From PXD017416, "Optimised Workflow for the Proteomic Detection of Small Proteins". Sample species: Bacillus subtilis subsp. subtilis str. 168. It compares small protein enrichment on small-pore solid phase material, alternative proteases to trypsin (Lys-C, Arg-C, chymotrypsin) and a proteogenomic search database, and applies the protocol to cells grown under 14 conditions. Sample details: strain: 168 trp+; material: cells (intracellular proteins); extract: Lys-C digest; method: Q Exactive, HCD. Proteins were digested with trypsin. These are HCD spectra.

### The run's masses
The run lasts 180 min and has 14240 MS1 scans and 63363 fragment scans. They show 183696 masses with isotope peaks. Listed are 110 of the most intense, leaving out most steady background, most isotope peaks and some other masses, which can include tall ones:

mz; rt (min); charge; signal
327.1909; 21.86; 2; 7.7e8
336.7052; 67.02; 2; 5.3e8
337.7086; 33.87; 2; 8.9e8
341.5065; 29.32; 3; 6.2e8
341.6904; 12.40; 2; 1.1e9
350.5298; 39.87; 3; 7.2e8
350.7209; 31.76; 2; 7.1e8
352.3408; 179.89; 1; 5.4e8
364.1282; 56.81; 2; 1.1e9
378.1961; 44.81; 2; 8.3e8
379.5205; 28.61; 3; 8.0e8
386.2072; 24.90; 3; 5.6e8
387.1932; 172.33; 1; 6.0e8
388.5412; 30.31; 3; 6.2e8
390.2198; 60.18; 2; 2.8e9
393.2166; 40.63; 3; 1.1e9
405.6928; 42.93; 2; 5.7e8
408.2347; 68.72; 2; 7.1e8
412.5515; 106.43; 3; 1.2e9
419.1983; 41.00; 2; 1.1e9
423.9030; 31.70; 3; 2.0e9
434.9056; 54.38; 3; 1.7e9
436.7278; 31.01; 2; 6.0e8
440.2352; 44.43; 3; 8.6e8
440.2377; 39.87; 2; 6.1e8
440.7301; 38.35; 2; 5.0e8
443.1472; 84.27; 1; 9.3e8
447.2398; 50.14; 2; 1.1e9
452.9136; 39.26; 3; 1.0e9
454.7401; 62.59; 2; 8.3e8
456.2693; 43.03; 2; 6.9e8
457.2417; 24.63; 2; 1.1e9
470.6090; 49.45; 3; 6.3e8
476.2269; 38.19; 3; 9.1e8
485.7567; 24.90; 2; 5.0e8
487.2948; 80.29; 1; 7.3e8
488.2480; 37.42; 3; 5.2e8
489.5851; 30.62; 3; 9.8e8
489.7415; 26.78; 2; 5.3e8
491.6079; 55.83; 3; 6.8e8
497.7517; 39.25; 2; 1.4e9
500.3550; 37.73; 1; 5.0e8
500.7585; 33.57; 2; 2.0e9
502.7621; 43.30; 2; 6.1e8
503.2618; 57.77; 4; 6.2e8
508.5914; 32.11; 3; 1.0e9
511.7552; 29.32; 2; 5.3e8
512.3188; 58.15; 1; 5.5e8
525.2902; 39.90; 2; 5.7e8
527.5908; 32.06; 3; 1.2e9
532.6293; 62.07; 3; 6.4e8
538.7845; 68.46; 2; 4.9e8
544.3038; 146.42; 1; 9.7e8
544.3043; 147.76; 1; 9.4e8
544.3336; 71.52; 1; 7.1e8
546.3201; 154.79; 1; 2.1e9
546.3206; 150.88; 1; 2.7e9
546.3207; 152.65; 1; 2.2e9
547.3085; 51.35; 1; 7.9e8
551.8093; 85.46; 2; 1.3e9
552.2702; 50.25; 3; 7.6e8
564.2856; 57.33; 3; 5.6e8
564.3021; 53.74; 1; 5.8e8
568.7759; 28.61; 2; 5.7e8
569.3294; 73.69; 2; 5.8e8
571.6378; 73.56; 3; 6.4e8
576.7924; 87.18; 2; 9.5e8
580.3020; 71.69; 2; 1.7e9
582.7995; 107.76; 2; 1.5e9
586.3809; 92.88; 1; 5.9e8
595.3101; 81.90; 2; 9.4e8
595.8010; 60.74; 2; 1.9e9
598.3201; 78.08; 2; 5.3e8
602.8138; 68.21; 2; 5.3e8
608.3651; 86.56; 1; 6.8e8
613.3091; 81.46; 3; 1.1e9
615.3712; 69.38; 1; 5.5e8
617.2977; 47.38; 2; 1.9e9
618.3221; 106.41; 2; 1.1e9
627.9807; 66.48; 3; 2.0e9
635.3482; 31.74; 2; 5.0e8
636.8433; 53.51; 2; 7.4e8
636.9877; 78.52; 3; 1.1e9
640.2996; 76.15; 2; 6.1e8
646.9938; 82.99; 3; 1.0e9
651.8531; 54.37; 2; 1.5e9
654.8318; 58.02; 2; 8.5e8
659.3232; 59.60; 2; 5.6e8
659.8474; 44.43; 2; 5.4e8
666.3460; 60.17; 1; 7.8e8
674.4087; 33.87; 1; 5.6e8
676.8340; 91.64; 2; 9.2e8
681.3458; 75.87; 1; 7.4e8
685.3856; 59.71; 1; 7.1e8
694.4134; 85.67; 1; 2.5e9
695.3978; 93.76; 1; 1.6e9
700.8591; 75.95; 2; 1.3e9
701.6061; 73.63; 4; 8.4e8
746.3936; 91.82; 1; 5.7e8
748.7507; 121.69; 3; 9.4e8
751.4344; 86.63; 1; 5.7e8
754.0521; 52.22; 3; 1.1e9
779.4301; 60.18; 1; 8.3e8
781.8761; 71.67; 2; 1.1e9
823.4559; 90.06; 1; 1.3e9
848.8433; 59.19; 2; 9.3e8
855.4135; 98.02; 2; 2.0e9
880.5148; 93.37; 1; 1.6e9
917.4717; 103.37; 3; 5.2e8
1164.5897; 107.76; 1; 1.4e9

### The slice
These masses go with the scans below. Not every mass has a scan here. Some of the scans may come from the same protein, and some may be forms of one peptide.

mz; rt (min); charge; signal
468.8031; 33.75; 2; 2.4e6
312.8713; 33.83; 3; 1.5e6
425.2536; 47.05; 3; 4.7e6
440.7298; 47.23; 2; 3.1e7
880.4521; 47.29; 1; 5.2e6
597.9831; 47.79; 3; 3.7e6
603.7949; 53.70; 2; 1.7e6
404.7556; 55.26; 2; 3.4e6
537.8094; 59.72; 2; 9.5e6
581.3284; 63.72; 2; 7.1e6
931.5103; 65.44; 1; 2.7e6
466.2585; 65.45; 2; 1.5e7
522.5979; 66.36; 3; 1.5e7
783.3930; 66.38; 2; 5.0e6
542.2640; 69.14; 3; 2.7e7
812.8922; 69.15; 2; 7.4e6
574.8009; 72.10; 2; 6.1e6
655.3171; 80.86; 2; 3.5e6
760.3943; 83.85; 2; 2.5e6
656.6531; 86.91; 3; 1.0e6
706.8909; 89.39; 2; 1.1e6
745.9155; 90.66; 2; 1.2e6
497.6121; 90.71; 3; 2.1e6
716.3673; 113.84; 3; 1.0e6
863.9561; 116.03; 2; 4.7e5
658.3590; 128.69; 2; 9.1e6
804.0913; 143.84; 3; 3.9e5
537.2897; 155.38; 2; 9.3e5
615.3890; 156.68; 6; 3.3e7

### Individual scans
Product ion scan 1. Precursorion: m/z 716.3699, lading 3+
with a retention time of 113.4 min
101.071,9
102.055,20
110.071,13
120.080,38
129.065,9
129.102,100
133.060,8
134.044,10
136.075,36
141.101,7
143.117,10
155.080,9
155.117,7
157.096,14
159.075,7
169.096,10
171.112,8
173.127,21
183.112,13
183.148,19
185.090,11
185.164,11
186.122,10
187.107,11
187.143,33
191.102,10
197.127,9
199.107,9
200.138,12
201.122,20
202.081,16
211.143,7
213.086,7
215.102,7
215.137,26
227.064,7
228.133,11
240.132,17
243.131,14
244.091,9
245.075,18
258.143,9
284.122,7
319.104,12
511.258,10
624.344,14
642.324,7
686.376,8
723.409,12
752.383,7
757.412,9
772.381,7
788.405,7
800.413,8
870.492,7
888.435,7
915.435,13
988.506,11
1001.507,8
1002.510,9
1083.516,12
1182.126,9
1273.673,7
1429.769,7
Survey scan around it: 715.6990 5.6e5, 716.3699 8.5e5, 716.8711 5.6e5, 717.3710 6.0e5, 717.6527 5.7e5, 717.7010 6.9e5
Ion assignments: y15++ 788.405; b2 201.122; y1-H2O 129.102; y9-H2O 988.506; b2-H2O 183.112; b6-H2O 624.344; a2 173.127; imm Q 101.071; imm E 102.055
Best match: LSELQAAN[+0.9840]QIAATNAAQM[+15.9949]RK with an M+1 precursor
Probability: 30%
Also possible: GEKGISVQFANRINYHDAK, 15%; LSELQAANQ[+0.9840]IAATNAAQM[+15.9949]RK with an M+1 precursor, 5%; LSELQAANQIAATN[+0.9840]AAQM[+15.9949]RK with an M+1 precursor, 5%
Protein: Phage shock protein A homolog (ydjF, P54617), if the peptide is right

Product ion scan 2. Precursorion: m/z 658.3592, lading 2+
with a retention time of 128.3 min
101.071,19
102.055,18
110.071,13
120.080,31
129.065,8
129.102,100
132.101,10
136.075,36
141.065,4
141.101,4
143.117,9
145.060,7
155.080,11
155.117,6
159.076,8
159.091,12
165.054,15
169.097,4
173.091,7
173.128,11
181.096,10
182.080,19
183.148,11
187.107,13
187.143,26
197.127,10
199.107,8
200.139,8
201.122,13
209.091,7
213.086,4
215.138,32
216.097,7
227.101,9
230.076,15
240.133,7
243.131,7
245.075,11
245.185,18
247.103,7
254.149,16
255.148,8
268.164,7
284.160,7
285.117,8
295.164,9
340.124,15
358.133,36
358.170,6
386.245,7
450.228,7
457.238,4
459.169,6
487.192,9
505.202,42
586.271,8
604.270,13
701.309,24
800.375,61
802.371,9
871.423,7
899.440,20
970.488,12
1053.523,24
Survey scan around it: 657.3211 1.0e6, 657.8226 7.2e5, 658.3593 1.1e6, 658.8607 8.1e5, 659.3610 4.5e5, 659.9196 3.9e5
Ion assignments: y1 132.101; y2 245.185; b3 358.170; b4 457.238; b6 701.309; b7 800.375; b8 899.440; b8++ 450.228; b9 970.488; b10-H2O 1053.523; imm E 102.055
Best match: NKDVEDVVATIL
Probability: 98%
Protein: Fructose-1,6-bisphosphatase class 2 (glpX, Q03224)

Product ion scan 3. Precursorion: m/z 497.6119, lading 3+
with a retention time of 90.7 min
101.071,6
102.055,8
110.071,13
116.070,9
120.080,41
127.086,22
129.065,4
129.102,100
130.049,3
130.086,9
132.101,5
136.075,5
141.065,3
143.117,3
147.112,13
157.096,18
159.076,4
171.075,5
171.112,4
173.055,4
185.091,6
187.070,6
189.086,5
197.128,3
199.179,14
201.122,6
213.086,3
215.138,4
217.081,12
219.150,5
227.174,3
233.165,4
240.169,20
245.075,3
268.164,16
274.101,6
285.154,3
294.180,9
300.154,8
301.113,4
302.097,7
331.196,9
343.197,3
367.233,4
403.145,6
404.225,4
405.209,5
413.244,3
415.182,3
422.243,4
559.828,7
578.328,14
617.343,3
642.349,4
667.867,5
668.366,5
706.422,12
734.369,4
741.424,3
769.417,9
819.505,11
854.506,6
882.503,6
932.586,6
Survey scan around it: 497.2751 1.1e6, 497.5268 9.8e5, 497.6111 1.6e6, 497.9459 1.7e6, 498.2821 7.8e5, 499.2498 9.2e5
Ion assignments: y1 147.112; y2 294.180; y5 578.328; y6 706.422; y7 819.505; y8 932.586; y10++ 559.828; y11++ 617.343; y12++ 667.867; b2 157.096; y1-NH3 130.086; y3-H2O 404.225; y3-NH3 405.209; a2 129.102; internal GE-CO 159.076; internal DG 173.055; internal GE 187.070; internal TD-CO 189.086; internal LL-CO 199.179; internal VT 201.122; internal TD 217.081; internal LL 227.174; internal TDG 274.101; internal GVQ 285.154; internal GEL 300.154; internal DGE 302.097; internal TDGE 403.145; internal DGEL 415.182; imm Q 101.071; imm E 102.055; imm F 120.080; y12++ iso1 668.366
Best match: GVTDGELLKGVQFK
Probability: 99%
Protein: Fructose-1,6-bisphosphatase class 2 (glpX, Q03224)

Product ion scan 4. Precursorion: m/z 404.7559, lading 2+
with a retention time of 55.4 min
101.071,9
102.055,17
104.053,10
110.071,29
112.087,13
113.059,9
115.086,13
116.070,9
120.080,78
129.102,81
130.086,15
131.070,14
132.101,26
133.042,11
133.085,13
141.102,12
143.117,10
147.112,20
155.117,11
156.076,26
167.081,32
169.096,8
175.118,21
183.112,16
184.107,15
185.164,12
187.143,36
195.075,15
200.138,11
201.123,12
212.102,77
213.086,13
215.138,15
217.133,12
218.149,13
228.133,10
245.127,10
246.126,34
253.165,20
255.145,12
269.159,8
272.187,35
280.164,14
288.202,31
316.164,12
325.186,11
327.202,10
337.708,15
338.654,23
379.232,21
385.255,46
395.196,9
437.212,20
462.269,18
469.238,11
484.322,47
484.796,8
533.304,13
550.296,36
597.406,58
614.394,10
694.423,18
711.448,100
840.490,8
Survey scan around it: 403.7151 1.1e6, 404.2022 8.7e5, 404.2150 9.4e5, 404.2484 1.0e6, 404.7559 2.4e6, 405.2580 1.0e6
Ion assignments: y1 116.070; y3 385.255; y4 484.322; y5 597.406; y6 711.448; b2 212.102; b3 325.186; y2-NH3 255.145; y6-NH3 694.423; b2-NH3 195.075; a2 184.107; internal NLV 327.202; imm R-NH3 112.087
Best match: PNLVIRP
Probability: 98%
Protein: Fructose-1,6-bisphosphatase class 2 (glpX, Q03224)

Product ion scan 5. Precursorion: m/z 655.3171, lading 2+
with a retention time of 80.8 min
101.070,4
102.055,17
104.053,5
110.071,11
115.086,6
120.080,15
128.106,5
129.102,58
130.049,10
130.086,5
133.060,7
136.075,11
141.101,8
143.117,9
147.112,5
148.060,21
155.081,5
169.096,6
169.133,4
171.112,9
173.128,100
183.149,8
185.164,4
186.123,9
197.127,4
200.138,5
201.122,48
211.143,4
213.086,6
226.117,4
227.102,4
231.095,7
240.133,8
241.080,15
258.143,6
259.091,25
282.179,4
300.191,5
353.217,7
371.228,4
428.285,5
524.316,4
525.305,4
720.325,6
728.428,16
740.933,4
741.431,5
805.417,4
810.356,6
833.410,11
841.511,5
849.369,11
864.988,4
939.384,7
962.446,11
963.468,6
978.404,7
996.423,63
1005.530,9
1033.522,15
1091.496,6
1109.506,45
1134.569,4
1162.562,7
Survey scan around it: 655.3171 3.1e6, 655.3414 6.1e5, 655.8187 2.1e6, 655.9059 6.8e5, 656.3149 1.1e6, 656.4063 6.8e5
Ion assignments: y1 148.060; y6 810.356; y8 996.423; y9 1109.506; b2 201.122; b4 371.228; b9 1033.522; b10 1162.562; y1-H2O 130.049; y2-H2O 259.091; y8-H2O 978.404; y9-H2O 1091.496; b4-H2O 353.217; a2 173.128; a9 1005.530; a10 1134.569; internal IG-CO 143.117; internal IG 171.112; internal TE-H2O 213.086; internal TE 231.095; imm E 102.055; imm F 120.080
Best match: SLIGERFTEEE
Probability: 99%
Protein: Uncharacterized protein YkzF (ykzF, O31697)

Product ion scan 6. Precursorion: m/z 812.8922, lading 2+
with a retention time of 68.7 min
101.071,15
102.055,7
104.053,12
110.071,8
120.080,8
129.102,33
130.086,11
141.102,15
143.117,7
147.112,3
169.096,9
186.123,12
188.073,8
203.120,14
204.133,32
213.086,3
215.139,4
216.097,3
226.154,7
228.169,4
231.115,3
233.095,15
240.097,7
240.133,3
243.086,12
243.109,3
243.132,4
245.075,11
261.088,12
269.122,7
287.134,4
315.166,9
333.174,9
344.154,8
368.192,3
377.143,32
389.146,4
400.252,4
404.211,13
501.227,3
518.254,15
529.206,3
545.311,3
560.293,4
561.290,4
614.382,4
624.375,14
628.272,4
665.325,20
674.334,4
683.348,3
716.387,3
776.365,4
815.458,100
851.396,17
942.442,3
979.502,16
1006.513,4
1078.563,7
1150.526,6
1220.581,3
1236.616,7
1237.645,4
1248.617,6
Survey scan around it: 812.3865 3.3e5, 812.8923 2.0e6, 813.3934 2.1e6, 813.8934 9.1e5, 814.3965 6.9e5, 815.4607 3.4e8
Ion assignments: y1 147.112; y2 204.133; y3 333.174; y4 404.211; y11 1236.616; b2 261.088; b3 389.146; y1-H2O 129.102; y1-NH3 130.086; y2-H2O 186.123; y3-H2O 315.166; y12-NH3++ 674.334; b5-H2O 628.272; a2 233.095; imm Q 101.071; imm E 102.055; imm M 104.053; imm F 120.080
Best match: [+42.0106]-M[+15.9949]AQEKVFPMTAEGK
Probability: 85%
Protein: Transcription elongation factor GreA (greA, P80240)

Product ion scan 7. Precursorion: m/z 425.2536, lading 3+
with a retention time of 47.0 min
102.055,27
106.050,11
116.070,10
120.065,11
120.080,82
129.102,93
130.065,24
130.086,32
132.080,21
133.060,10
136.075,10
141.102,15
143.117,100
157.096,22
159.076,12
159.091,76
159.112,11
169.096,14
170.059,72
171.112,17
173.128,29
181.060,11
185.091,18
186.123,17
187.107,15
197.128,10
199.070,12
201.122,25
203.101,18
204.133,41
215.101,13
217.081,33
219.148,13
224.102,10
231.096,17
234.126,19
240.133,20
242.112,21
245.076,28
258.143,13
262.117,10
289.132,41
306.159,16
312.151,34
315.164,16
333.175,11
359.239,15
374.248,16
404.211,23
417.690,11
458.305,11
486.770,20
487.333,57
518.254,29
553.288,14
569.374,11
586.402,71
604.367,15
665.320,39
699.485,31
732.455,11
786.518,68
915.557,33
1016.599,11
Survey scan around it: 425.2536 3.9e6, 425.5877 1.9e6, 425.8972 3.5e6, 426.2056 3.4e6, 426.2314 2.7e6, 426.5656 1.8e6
Ion assignments: y3 374.248; y4 487.333; y5 586.402; y6 699.485; y7 786.518; y8 915.557; y9 1016.599; b2 157.096; b3 258.143; y1-NH3 130.086; y2-NH3 201.122; y5-NH3 569.374; b3-H2O 240.133; a2 129.102; imm E 102.055
Best match: VGTTESLVIRAK
Probability: 99%
Protein: Fructose-1,6-bisphosphatase class 2 (glpX, Q03224)

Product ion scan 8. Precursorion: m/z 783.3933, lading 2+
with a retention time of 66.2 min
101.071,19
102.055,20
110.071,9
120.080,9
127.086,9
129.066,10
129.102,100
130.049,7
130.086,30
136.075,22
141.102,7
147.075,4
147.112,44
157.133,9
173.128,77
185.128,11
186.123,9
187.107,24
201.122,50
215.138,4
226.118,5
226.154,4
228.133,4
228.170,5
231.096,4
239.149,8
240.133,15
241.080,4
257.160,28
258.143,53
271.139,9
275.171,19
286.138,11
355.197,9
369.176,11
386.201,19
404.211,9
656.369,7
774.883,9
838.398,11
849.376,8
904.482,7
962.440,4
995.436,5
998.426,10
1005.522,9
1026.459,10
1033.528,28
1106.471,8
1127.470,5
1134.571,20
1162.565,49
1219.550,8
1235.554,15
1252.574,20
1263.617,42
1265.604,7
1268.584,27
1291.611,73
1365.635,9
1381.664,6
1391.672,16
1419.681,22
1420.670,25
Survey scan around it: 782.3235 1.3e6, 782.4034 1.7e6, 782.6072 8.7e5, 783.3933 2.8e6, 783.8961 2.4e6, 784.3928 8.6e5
Against scan 5, this peptide measures about 256.15 Da heavier. Shared peaks include that scan's b2, b9 and b10. Moved by the same mass: that scan's y1 to 404.211 (y3 here), y8 to 1252.574 (y10 here).
Ion assignments: y1 147.112; y2 275.171; y3 404.211; y10 1252.574; b2 201.122; b6 656.369; b8 904.482; b9 1033.528; b10 1162.565; b11 1291.611; b12 1419.681; y1-H2O 129.102; y1-NH3 130.086; y2-H2O 257.160; y2-NH3 258.143; y3-H2O 386.201; y10-NH3 1235.554; a2 173.128; a10 1134.571; a11 1263.617; a12 1391.672; parent-NH3++ 774.883; internal TE 231.096; imm Q 101.071; imm E 102.055; imm F 120.080
Best match: SLIGERFTEEEQK
Probability: 99%
Protein: Uncharacterized protein YkzF (ykzF, O31697)

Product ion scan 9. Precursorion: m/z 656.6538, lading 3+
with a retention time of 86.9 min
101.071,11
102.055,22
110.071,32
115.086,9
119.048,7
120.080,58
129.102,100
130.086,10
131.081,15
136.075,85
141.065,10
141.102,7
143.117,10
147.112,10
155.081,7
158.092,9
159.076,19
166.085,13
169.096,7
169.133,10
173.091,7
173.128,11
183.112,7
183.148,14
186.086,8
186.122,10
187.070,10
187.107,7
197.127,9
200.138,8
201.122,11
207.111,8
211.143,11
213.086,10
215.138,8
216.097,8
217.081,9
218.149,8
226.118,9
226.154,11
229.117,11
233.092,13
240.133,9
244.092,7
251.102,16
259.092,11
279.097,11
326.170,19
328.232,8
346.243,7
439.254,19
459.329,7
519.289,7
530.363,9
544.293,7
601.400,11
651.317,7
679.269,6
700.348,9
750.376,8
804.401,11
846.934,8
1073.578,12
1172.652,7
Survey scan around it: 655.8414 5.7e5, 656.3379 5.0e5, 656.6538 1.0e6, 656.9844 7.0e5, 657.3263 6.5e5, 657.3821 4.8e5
Ion assignments: y1 147.112; y2 218.149; y3 346.243; y4 459.329; y5 530.363; y6 601.400; y10 1073.578; y11 1172.652; b2 279.097; y1-H2O 129.102; y1-NH3 130.086; y2-H2O 200.138; y2-NH3 201.122; y3-H2O 328.232; a2 251.102; internal TGG 216.097; imm Q 101.071; imm E 102.055; imm Y 136.075
Best match: YDTGGSSQVDDELAALKAK
Probability: 99%
Protein: Phage shock protein A homolog (ydjF, P54617)

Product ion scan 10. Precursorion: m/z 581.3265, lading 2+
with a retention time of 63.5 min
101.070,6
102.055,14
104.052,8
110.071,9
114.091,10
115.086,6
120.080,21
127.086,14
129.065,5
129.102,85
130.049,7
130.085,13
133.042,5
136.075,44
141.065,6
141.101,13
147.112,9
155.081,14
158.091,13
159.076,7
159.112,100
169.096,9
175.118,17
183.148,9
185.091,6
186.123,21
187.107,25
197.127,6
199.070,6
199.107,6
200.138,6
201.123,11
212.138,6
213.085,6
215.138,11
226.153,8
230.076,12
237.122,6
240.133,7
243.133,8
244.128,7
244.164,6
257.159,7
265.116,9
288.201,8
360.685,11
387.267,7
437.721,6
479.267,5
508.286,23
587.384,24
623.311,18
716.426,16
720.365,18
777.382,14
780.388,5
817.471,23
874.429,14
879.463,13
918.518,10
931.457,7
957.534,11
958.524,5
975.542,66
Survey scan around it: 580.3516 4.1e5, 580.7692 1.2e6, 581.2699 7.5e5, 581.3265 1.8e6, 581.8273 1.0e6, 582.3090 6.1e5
Ion assignments: y1 175.118; y2 288.201; y3 387.267; y5 587.384; y6 716.426; y7 817.471; y8 918.518; y9 975.542; b2 187.107; b3 244.128; y1-NH3 158.091; y9-H2O 957.534; y9-H2O++ 479.267; b2-H2O 169.096; a2 159.112; imm E 102.055
Best match: SVGTTESLVIR
Probability: 99%
Protein: Fructose-1,6-bisphosphatase class 2 (glpX, Q03224)

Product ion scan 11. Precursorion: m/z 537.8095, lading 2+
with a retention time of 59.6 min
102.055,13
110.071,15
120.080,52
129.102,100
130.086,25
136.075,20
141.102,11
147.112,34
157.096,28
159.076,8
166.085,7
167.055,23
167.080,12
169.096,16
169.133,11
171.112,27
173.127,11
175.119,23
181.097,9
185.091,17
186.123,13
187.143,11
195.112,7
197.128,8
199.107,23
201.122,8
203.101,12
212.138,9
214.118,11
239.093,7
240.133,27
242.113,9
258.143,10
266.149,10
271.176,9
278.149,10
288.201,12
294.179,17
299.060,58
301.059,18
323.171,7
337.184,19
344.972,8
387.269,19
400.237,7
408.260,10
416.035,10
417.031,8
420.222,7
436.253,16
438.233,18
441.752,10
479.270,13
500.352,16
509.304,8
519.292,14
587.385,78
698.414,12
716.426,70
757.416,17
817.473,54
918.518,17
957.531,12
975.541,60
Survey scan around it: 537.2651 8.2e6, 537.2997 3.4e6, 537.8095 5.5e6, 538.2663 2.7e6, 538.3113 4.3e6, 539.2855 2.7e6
Against scan 10, the neutral mass is about 87.03 Da lighter. Shared peaks include scan 10's y1, y2, y3, y5, y6, y7, y8 and y9. Moved by the same mass: scan 10's b3 to 157.096 (b2 here).
Ion assignments: y1 175.119; y2 288.201; y3 387.269; y4 500.352; y5 587.385; y6 716.426; y7 817.473; y8 918.518; y9 975.541; b2 157.096; b3 258.143; y2-NH3 271.176; y6-H2O 698.414; y7-H2O++ 400.237; y9-H2O 957.531; y9-H2O++ 479.270; b3-H2O 240.133; a2 129.102; internal GT 159.076; internal SL-CO 173.127; internal TT-H2O 185.091; internal SL 201.122; internal TT 203.101; imm E 102.055
Best match: VGTTESLVIR
Probability: 99%
Protein: Fructose-1,6-bisphosphatase class 2 (glpX, Q03224)

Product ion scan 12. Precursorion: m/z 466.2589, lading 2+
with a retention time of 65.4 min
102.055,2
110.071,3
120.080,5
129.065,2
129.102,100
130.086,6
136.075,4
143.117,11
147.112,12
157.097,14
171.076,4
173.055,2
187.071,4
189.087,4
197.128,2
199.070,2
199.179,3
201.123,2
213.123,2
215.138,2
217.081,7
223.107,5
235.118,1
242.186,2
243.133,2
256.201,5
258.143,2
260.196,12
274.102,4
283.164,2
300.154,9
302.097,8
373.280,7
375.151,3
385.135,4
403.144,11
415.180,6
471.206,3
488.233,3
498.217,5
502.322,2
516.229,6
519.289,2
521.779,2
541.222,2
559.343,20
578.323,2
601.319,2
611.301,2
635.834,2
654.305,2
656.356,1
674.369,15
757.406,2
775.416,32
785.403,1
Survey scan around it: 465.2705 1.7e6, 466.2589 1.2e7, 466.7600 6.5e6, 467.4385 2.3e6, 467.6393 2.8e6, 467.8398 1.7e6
Relative to scan 3, the neutral mass is about 559.31 Da lighter. Shared peaks include scan 3's b2 and y1. Shifted by that mass: scan 3's y7 to 260.196 (y2 here), y8 to 373.280 (y3 here).
Ion assignments: y1 147.112; y2 260.196; y3 373.280; y4 502.322; y5 559.343; y6 674.369; y7 775.416; b2 157.097; b3 258.143; b8 785.403; y1-NH3 130.086; y2-H2O 242.186; y6-H2O 656.356; y7-H2O 757.406; b6-H2O 541.222; b7-H2O 654.305; a2 129.102; internal DG 173.055; internal GE 187.071; internal TD-CO 189.087; internal TD-H2O 199.070; internal VT 201.123; internal EL-CO 215.138; internal TD 217.081; internal EL 243.133; internal TDG 274.102; internal GEL 300.154; internal DGE 302.097; internal TDGE 403.144; internal DGEL 415.180; imm E 102.055
Best match: GVTDGELLK
Probability: 99%
Protein: Fructose-1,6-bisphosphatase class 2 (glpX, Q03224)

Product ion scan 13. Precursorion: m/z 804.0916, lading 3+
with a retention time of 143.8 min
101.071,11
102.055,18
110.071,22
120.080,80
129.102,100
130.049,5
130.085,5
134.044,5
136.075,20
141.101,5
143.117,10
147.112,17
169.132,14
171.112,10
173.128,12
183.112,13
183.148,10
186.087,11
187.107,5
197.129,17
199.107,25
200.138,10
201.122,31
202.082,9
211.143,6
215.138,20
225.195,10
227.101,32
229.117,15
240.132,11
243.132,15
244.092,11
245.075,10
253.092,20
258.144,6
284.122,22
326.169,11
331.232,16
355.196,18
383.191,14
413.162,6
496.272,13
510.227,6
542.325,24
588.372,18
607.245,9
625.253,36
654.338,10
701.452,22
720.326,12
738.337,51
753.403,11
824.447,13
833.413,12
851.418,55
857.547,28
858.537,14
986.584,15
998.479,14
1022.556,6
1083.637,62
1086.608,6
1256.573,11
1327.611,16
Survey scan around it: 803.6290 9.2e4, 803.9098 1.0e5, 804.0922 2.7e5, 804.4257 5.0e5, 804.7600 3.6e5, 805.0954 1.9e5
Ion assignments: y1 147.112; y3 331.232; y6 588.372; y7 701.452; y9 857.547; y10 986.584; y11 1083.637; y11++ 542.325; b2 253.092; b5 510.227; b6 625.253; b7 738.337; b8 851.418; b9 998.479; b13 1256.573; b14 1327.611; y1-H2O 129.102; y1-NH3 130.085; b6-H2O 607.245; b7-H2O 720.326; b8-H2O 833.413; internal AV-CO 143.117; internal AV 171.112; internal LS-CO 173.128; internal LS-H2O 183.112; internal GGA 186.087; internal PE-CO 199.107; internal LS 201.122; internal GSG 202.082; internal PE 227.101; internal DI 229.117; internal TGV-H2O 240.132; internal TGV 258.144; internal PEG 284.122; internal PEGV 383.191; internal PEGVL 496.272; imm E 102.055; imm H 110.071; imm F 120.080
Best match: DHTGVDILFGSGGAPEGVLSAVALK
Probability: 99%
Protein: Fructose-1,6-bisphosphatase class 2 (glpX, Q03224)

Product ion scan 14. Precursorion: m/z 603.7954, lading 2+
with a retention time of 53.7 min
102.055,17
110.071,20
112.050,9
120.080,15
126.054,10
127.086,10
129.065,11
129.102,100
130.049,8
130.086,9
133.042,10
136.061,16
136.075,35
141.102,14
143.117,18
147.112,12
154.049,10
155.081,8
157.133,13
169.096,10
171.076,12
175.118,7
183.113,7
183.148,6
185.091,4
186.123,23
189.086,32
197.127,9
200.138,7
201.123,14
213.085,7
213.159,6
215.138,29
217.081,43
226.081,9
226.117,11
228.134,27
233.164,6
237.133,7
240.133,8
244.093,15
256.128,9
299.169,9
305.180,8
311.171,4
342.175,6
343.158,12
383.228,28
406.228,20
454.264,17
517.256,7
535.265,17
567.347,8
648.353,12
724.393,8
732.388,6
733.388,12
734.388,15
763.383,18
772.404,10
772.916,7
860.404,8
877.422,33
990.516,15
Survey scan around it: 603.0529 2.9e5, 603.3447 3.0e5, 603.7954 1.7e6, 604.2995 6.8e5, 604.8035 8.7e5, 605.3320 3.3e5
Ion assignments: y1 147.112; y3 305.180; y4 406.228; y5 535.265; y6 648.353; y7 763.383; y8 877.422; y9 990.516; b2 217.081; y1-H2O 129.102; y1-NH3 130.086; y5-H2O 517.256; y8-NH3 860.404; a2 189.086; internal IND 343.158; imm E 102.055
Best match: SEINDIETGTK
Probability: 99%
Protein: Uncharacterized protein YkzF (ykzF, O31697)

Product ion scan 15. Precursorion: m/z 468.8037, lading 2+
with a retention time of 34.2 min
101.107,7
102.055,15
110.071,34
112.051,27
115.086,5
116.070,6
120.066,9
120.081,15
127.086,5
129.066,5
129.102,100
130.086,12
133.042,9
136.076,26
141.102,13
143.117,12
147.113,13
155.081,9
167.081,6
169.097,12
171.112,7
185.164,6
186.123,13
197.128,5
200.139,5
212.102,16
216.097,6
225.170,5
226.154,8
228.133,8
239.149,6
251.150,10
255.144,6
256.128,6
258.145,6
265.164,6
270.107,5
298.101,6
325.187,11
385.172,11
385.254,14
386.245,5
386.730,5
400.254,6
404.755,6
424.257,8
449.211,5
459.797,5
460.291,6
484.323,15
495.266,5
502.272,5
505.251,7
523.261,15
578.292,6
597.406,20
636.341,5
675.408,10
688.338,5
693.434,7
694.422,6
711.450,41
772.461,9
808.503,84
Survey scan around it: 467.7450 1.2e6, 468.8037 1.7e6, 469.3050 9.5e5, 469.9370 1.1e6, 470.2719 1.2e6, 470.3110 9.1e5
Relative to scan 4, this peptide measures about 128.10 Da heavier. Shared peaks include that scan's y1, y3, y4, y5 and y6.
Ion assignments: y1 116.070; y3 385.254; y4 484.323; y5 597.406; y6 711.450; y7 808.503; y7++ 404.755; b2 226.154; y2-NH3 255.144; y6-NH3 694.422; a1 101.107; parent-H2O++ 459.797; parent-NH3++ 460.291; internal PNL 325.187; internal PNLV 424.257
Best match: KPNLVIRP
Probability: 99%
Protein: Fructose-1,6-bisphosphatase class 2 (glpX, Q03224)

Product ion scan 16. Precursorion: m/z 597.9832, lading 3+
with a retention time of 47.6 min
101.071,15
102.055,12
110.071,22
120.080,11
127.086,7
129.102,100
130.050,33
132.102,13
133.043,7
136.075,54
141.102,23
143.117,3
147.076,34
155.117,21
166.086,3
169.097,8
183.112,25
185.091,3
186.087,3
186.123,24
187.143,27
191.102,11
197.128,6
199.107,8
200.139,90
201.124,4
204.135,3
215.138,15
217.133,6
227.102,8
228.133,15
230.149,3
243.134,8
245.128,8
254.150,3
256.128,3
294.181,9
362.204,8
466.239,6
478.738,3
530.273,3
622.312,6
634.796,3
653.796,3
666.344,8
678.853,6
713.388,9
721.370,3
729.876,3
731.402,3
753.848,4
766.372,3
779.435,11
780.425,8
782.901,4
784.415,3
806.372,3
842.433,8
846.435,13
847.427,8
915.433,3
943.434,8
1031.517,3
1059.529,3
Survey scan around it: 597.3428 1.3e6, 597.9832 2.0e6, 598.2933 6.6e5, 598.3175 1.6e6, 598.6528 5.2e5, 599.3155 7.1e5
Ion assignments: y2 204.135; y14++ 731.402; y16++ 846.435; b2 201.124; y1-H2O 129.102; y2-H2O 186.123; b2-H2O 183.112; b13-H2O++ 678.853; imm E 102.055
Best match: VTEAAALASARWM[+15.9949]GRGK with an M+1 precursor
Probability: 45%
Protein: Fructose-1,6-bisphosphatase class 2 (glpX, Q03224), if the peptide is right

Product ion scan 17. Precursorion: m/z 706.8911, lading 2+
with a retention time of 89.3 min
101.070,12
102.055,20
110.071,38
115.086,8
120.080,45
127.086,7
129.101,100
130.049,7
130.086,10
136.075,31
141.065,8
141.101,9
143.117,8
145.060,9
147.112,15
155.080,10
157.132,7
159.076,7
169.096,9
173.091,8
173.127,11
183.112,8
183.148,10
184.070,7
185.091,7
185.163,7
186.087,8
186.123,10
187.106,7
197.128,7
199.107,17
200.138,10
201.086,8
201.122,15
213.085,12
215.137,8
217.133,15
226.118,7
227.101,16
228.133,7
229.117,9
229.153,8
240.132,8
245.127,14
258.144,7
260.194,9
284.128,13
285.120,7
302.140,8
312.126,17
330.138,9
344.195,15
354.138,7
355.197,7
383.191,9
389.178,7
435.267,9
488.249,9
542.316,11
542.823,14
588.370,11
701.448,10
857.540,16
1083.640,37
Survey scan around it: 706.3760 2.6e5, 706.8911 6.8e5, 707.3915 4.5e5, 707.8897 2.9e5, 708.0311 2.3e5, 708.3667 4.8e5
Against scan 13, this peptide measures about 997.49 Da lighter. Shared peaks include that scan's y1, y6, y7, y9, y11 and y11++.
Ion assignments: y1 147.112; y2 260.194; y6 588.370; y7 701.448; y9 857.540; y11 1083.640; y11++ 542.316; b2 145.060; b5 330.138; y1-H2O 129.101; y1-NH3 130.086; b3-H2O 184.070; b5-H2O 312.126; imm E 102.055; y11++ iso1 542.823
Best match: GSGGAPEGVLSAVALK
Probability: 90%
Protein: Fructose-1,6-bisphosphatase class 2 (glpX, Q03224)

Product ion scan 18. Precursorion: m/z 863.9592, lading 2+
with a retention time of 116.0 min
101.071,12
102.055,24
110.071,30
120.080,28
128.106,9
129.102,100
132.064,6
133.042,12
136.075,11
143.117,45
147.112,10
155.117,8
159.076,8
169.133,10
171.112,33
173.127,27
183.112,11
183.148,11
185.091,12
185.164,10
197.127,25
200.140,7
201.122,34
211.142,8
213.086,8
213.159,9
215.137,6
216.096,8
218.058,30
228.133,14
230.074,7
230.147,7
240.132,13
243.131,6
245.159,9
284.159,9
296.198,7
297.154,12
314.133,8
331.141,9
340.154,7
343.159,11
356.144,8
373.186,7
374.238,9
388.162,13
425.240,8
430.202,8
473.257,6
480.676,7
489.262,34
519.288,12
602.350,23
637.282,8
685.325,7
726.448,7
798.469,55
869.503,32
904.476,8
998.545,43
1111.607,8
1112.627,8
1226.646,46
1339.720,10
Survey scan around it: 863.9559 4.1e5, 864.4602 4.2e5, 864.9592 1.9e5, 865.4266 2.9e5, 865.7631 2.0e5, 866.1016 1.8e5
Ion assignments: y1 147.112; y3 374.238; y4 489.262; y5 602.350; y7 798.469; y8 869.503; y9 998.545; y11 1226.646; y12 1339.720; b2 171.112; b3 228.133; b4 388.162; y1-H2O 129.102; a2 143.117; a3 200.140; internal GC[+57.0215]I 331.141; internal IDN 343.159; imm E 102.055; imm C(cam) 133.042
Best match: AVGC[+57.0215]IDIEAPVIDNLK
Probability: 99%
Protein: Fructose-1,6-bisphosphatase class 2 (glpX, Q03224)

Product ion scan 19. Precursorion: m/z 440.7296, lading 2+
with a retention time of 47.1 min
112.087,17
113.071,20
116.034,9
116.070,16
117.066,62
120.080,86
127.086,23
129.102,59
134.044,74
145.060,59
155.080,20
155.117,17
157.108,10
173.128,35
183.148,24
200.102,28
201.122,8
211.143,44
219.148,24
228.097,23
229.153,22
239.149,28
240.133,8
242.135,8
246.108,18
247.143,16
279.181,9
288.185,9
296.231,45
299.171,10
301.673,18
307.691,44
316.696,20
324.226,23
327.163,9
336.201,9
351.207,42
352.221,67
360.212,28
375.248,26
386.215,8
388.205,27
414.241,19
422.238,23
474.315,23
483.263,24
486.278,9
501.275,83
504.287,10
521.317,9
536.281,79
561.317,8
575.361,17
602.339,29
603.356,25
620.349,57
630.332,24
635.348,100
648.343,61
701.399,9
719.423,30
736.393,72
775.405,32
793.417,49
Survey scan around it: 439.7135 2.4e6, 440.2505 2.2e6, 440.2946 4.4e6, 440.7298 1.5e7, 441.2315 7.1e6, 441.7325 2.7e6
Ion assignments: y1 134.044; y4 536.281; y5 635.348; y6 736.393; y7 793.417; b2 145.060; b3 246.108; b5 501.275; b6 648.343; y1-H2O 116.034; y7-H2O 775.405; y7-H2O++ 388.205; b3-H2O 228.097; b4-H2O 327.163; b5-H2O 483.263; b5-H2O++ 242.135; b6-H2O 630.332; a2 117.066; a6 620.349; internal TV-CO 173.128; internal TV 201.122; internal FV-CO 219.148; internal FV 247.143; internal GTVR 414.241; internal TVRF 504.287; imm R-NH3 112.087; imm F 120.080
Best match: SGTVRFVD
Probability: 99%
Protein: Fructose-1,6-bisphosphatase class 2 (glpX, Q03224)

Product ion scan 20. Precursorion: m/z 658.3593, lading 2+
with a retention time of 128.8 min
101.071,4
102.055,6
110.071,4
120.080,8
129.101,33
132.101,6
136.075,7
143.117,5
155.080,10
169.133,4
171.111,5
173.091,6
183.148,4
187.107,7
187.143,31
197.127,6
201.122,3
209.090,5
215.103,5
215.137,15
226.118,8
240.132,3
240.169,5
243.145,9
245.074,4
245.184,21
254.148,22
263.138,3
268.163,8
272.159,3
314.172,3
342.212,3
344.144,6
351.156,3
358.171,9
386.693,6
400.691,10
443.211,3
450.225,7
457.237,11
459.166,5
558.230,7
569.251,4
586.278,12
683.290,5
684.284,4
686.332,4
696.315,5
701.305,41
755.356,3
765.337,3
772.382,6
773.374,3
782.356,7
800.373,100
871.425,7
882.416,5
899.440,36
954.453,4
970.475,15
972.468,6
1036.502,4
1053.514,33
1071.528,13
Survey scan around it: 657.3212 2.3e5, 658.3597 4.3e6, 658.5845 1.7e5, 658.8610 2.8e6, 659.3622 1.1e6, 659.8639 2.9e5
The same precursor as scan 2. The peaks in common include that scan's b4, b6, b7, b8, b8++, b9, y1 and y2.
Ion assignments: y1 132.101; y2 245.184; b2 243.145; b3 358.171; b4 457.237; b5 586.278; b6 701.305; b6++ 351.156; b7 800.373; b7++ 400.691; b8 899.440; b8++ 450.225; b9 970.475; b10 1071.528; b2-NH3 226.118; b5-NH3 569.251; b6-H2O 683.290; b6-NH3 684.284; b7-H2O 782.356; b8-NH3 882.416; b10-H2O 1053.514; a7 772.382; internal VA-CO 143.117; internal AT-H2O 155.080; internal VA 171.111; internal AT 173.091; internal DV-CO 187.107; internal TI-CO 187.143; internal TI-H2O 197.127; internal DV 215.103; internal TI 215.137; internal ED 245.074; internal VAT-H2O 254.148; internal VAT 272.159; internal DVV 314.172; internal DVE 344.144; internal VEDV 443.211; internal DVED 459.166; imm E 102.055
Best match: NKDVEDVVATIL
Probability: 99%
Protein: Fructose-1,6-bisphosphatase class 2 (glpX, Q03224)

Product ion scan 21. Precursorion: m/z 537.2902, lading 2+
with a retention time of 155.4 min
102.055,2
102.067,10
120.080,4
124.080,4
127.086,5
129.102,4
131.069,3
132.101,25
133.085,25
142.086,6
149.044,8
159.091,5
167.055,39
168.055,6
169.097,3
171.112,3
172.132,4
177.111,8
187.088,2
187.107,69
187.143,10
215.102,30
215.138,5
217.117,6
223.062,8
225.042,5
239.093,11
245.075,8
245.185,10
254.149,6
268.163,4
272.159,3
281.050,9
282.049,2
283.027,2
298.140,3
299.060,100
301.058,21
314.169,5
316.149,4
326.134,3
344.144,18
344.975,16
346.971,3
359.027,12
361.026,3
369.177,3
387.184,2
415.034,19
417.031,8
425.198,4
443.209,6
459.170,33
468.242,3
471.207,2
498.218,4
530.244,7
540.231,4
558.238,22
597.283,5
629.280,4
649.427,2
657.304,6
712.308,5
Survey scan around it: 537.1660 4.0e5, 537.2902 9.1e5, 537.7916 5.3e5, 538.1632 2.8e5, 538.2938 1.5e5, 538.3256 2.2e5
Against scan 2, the neutral mass is about 242.14 Da lighter. Recurring here: scan 2's y1 and y2. Shifted by that mass: scan 2's b4 to 215.102 (b2 here), b6 to 459.170 (b4 here), b7 to 558.238 (b5 here), b8 to 657.304 (b6 here).
Ion assignments: y1 132.101; y2 245.185; b2 215.102; b3 344.144; b4 459.170; b5 558.238; b6 657.304; b3-H2O 326.134; b5-H2O 540.231; a2 187.107; a3 316.149; a5 530.244; internal VAT-H2O 254.149; internal VAT 272.159; internal DVV 314.169; internal VEDV 443.209; imm E 102.055
Best match: DVEDVVATIL
Probability: 99%
Protein: Fructose-1,6-bisphosphatase class 2 (glpX, Q03224)

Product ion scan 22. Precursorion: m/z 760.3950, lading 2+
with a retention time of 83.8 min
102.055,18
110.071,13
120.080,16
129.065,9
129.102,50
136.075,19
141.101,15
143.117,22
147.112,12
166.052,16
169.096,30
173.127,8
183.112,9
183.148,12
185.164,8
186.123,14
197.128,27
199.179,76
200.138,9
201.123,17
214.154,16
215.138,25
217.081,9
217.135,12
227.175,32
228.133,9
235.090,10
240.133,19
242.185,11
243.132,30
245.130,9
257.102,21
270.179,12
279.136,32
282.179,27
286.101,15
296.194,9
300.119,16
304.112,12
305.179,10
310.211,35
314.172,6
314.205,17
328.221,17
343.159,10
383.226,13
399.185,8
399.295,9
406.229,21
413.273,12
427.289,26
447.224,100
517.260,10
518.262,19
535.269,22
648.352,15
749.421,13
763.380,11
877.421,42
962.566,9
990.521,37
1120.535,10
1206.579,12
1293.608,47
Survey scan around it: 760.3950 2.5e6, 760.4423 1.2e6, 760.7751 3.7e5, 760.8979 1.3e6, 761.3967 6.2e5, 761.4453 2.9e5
Against scan 14, the neutral mass is about 313.20 Da heavier. Shared peaks include scan 14's y1, y3, y4, y5, y6, y7 and y8.
Ion assignments: y1 147.112; y3 305.179; y4 406.229; y5 535.269; y6 648.352; y7 763.380; y8 877.421; y11 1206.579; y12 1293.608; b2 227.175; b3 314.205; y1-H2O 129.102; y5-H2O 517.260; b3-H2O 296.194; b4-H2O 383.226; a2 199.179; internal SSE-H2O 286.101; internal SSE 304.112; internal IND 343.159; imm E 102.055
Best match: LLSSEINDIETGTK
Probability: 99%
Protein: Uncharacterized protein YkzF (ykzF, O31697)

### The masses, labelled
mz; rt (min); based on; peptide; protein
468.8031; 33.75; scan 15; KPNLVIRP; glpX
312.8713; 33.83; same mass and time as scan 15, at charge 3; KPNLVIRP; glpX
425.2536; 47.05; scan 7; VGTTESLVIRAK; glpX
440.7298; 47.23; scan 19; SGTVRFVD; glpX
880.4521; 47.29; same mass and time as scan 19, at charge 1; SGTVRFVD; glpX
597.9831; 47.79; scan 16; VTEAAALASARWM[+15.9949]GRGK with an M+1 precursor (only a guess); glpX, if the peptide is right
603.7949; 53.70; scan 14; SEINDIETGTK; ykzF
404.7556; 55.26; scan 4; PNLVIRP; glpX
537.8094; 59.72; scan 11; VGTTESLVIR; glpX
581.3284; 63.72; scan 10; SVGTTESLVIR; glpX
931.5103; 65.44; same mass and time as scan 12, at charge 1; GVTDGELLK; glpX
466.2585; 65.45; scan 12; GVTDGELLK; glpX
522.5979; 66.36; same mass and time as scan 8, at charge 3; SLIGERFTEEEQK; ykzF
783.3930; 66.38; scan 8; SLIGERFTEEEQK; ykzF
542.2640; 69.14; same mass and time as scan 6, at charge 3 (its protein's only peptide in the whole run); [+42.0106]-M[+15.9949]AQEKVFPMTAEGK; greA (rests on one peptide)
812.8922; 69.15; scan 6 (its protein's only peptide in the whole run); [+42.0106]-M[+15.9949]AQEKVFPMTAEGK; greA (rests on one peptide)
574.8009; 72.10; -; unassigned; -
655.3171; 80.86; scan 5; SLIGERFTEEE; ykzF
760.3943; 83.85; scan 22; LLSSEINDIETGTK; ykzF
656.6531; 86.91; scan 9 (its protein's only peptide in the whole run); YDTGGSSQVDDELAALKAK; ydjF (rests on one peptide)
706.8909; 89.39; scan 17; GSGGAPEGVLSAVALK; glpX
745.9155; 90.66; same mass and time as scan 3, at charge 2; GVTDGELLKGVQFK; glpX
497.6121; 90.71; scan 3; GVTDGELLKGVQFK; glpX
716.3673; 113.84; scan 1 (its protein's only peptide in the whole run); LSELQAAN[+0.9840]QIAATNAAQM[+15.9949]RK with an M+1 precursor (only a guess); ydjF, if the peptide is right (rests on one peptide)
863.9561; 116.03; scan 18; AVGC[+57.0215]IDIEAPVIDNLK; glpX
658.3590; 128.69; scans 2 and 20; NKDVEDVVATIL; glpX
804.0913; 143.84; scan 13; DHTGVDILFGSGGAPEGVLSAVALK; glpX
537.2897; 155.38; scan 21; DVEDVVATIL; glpX
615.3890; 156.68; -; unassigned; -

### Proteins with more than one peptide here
- Scans 2, 3, 4, 7, 10, 11, 12, 13, 15, 17, 18, 19, 20 and 21: 13 peptides of Fructose-1,6-bisphosphatase class 2 (glpX, Q03224). These scans cover residues 129-144, 151-162, 198-222, 271-284, 286-306 and 314-321 of its 321 residues. Scan 16 may belong here too.
- Scans 5, 8, 14 and 22: 4 peptides of Uncharacterized protein YkzF (ykzF, O31697). These scans cover residues 4-16 and 31-44 of its 65 residues.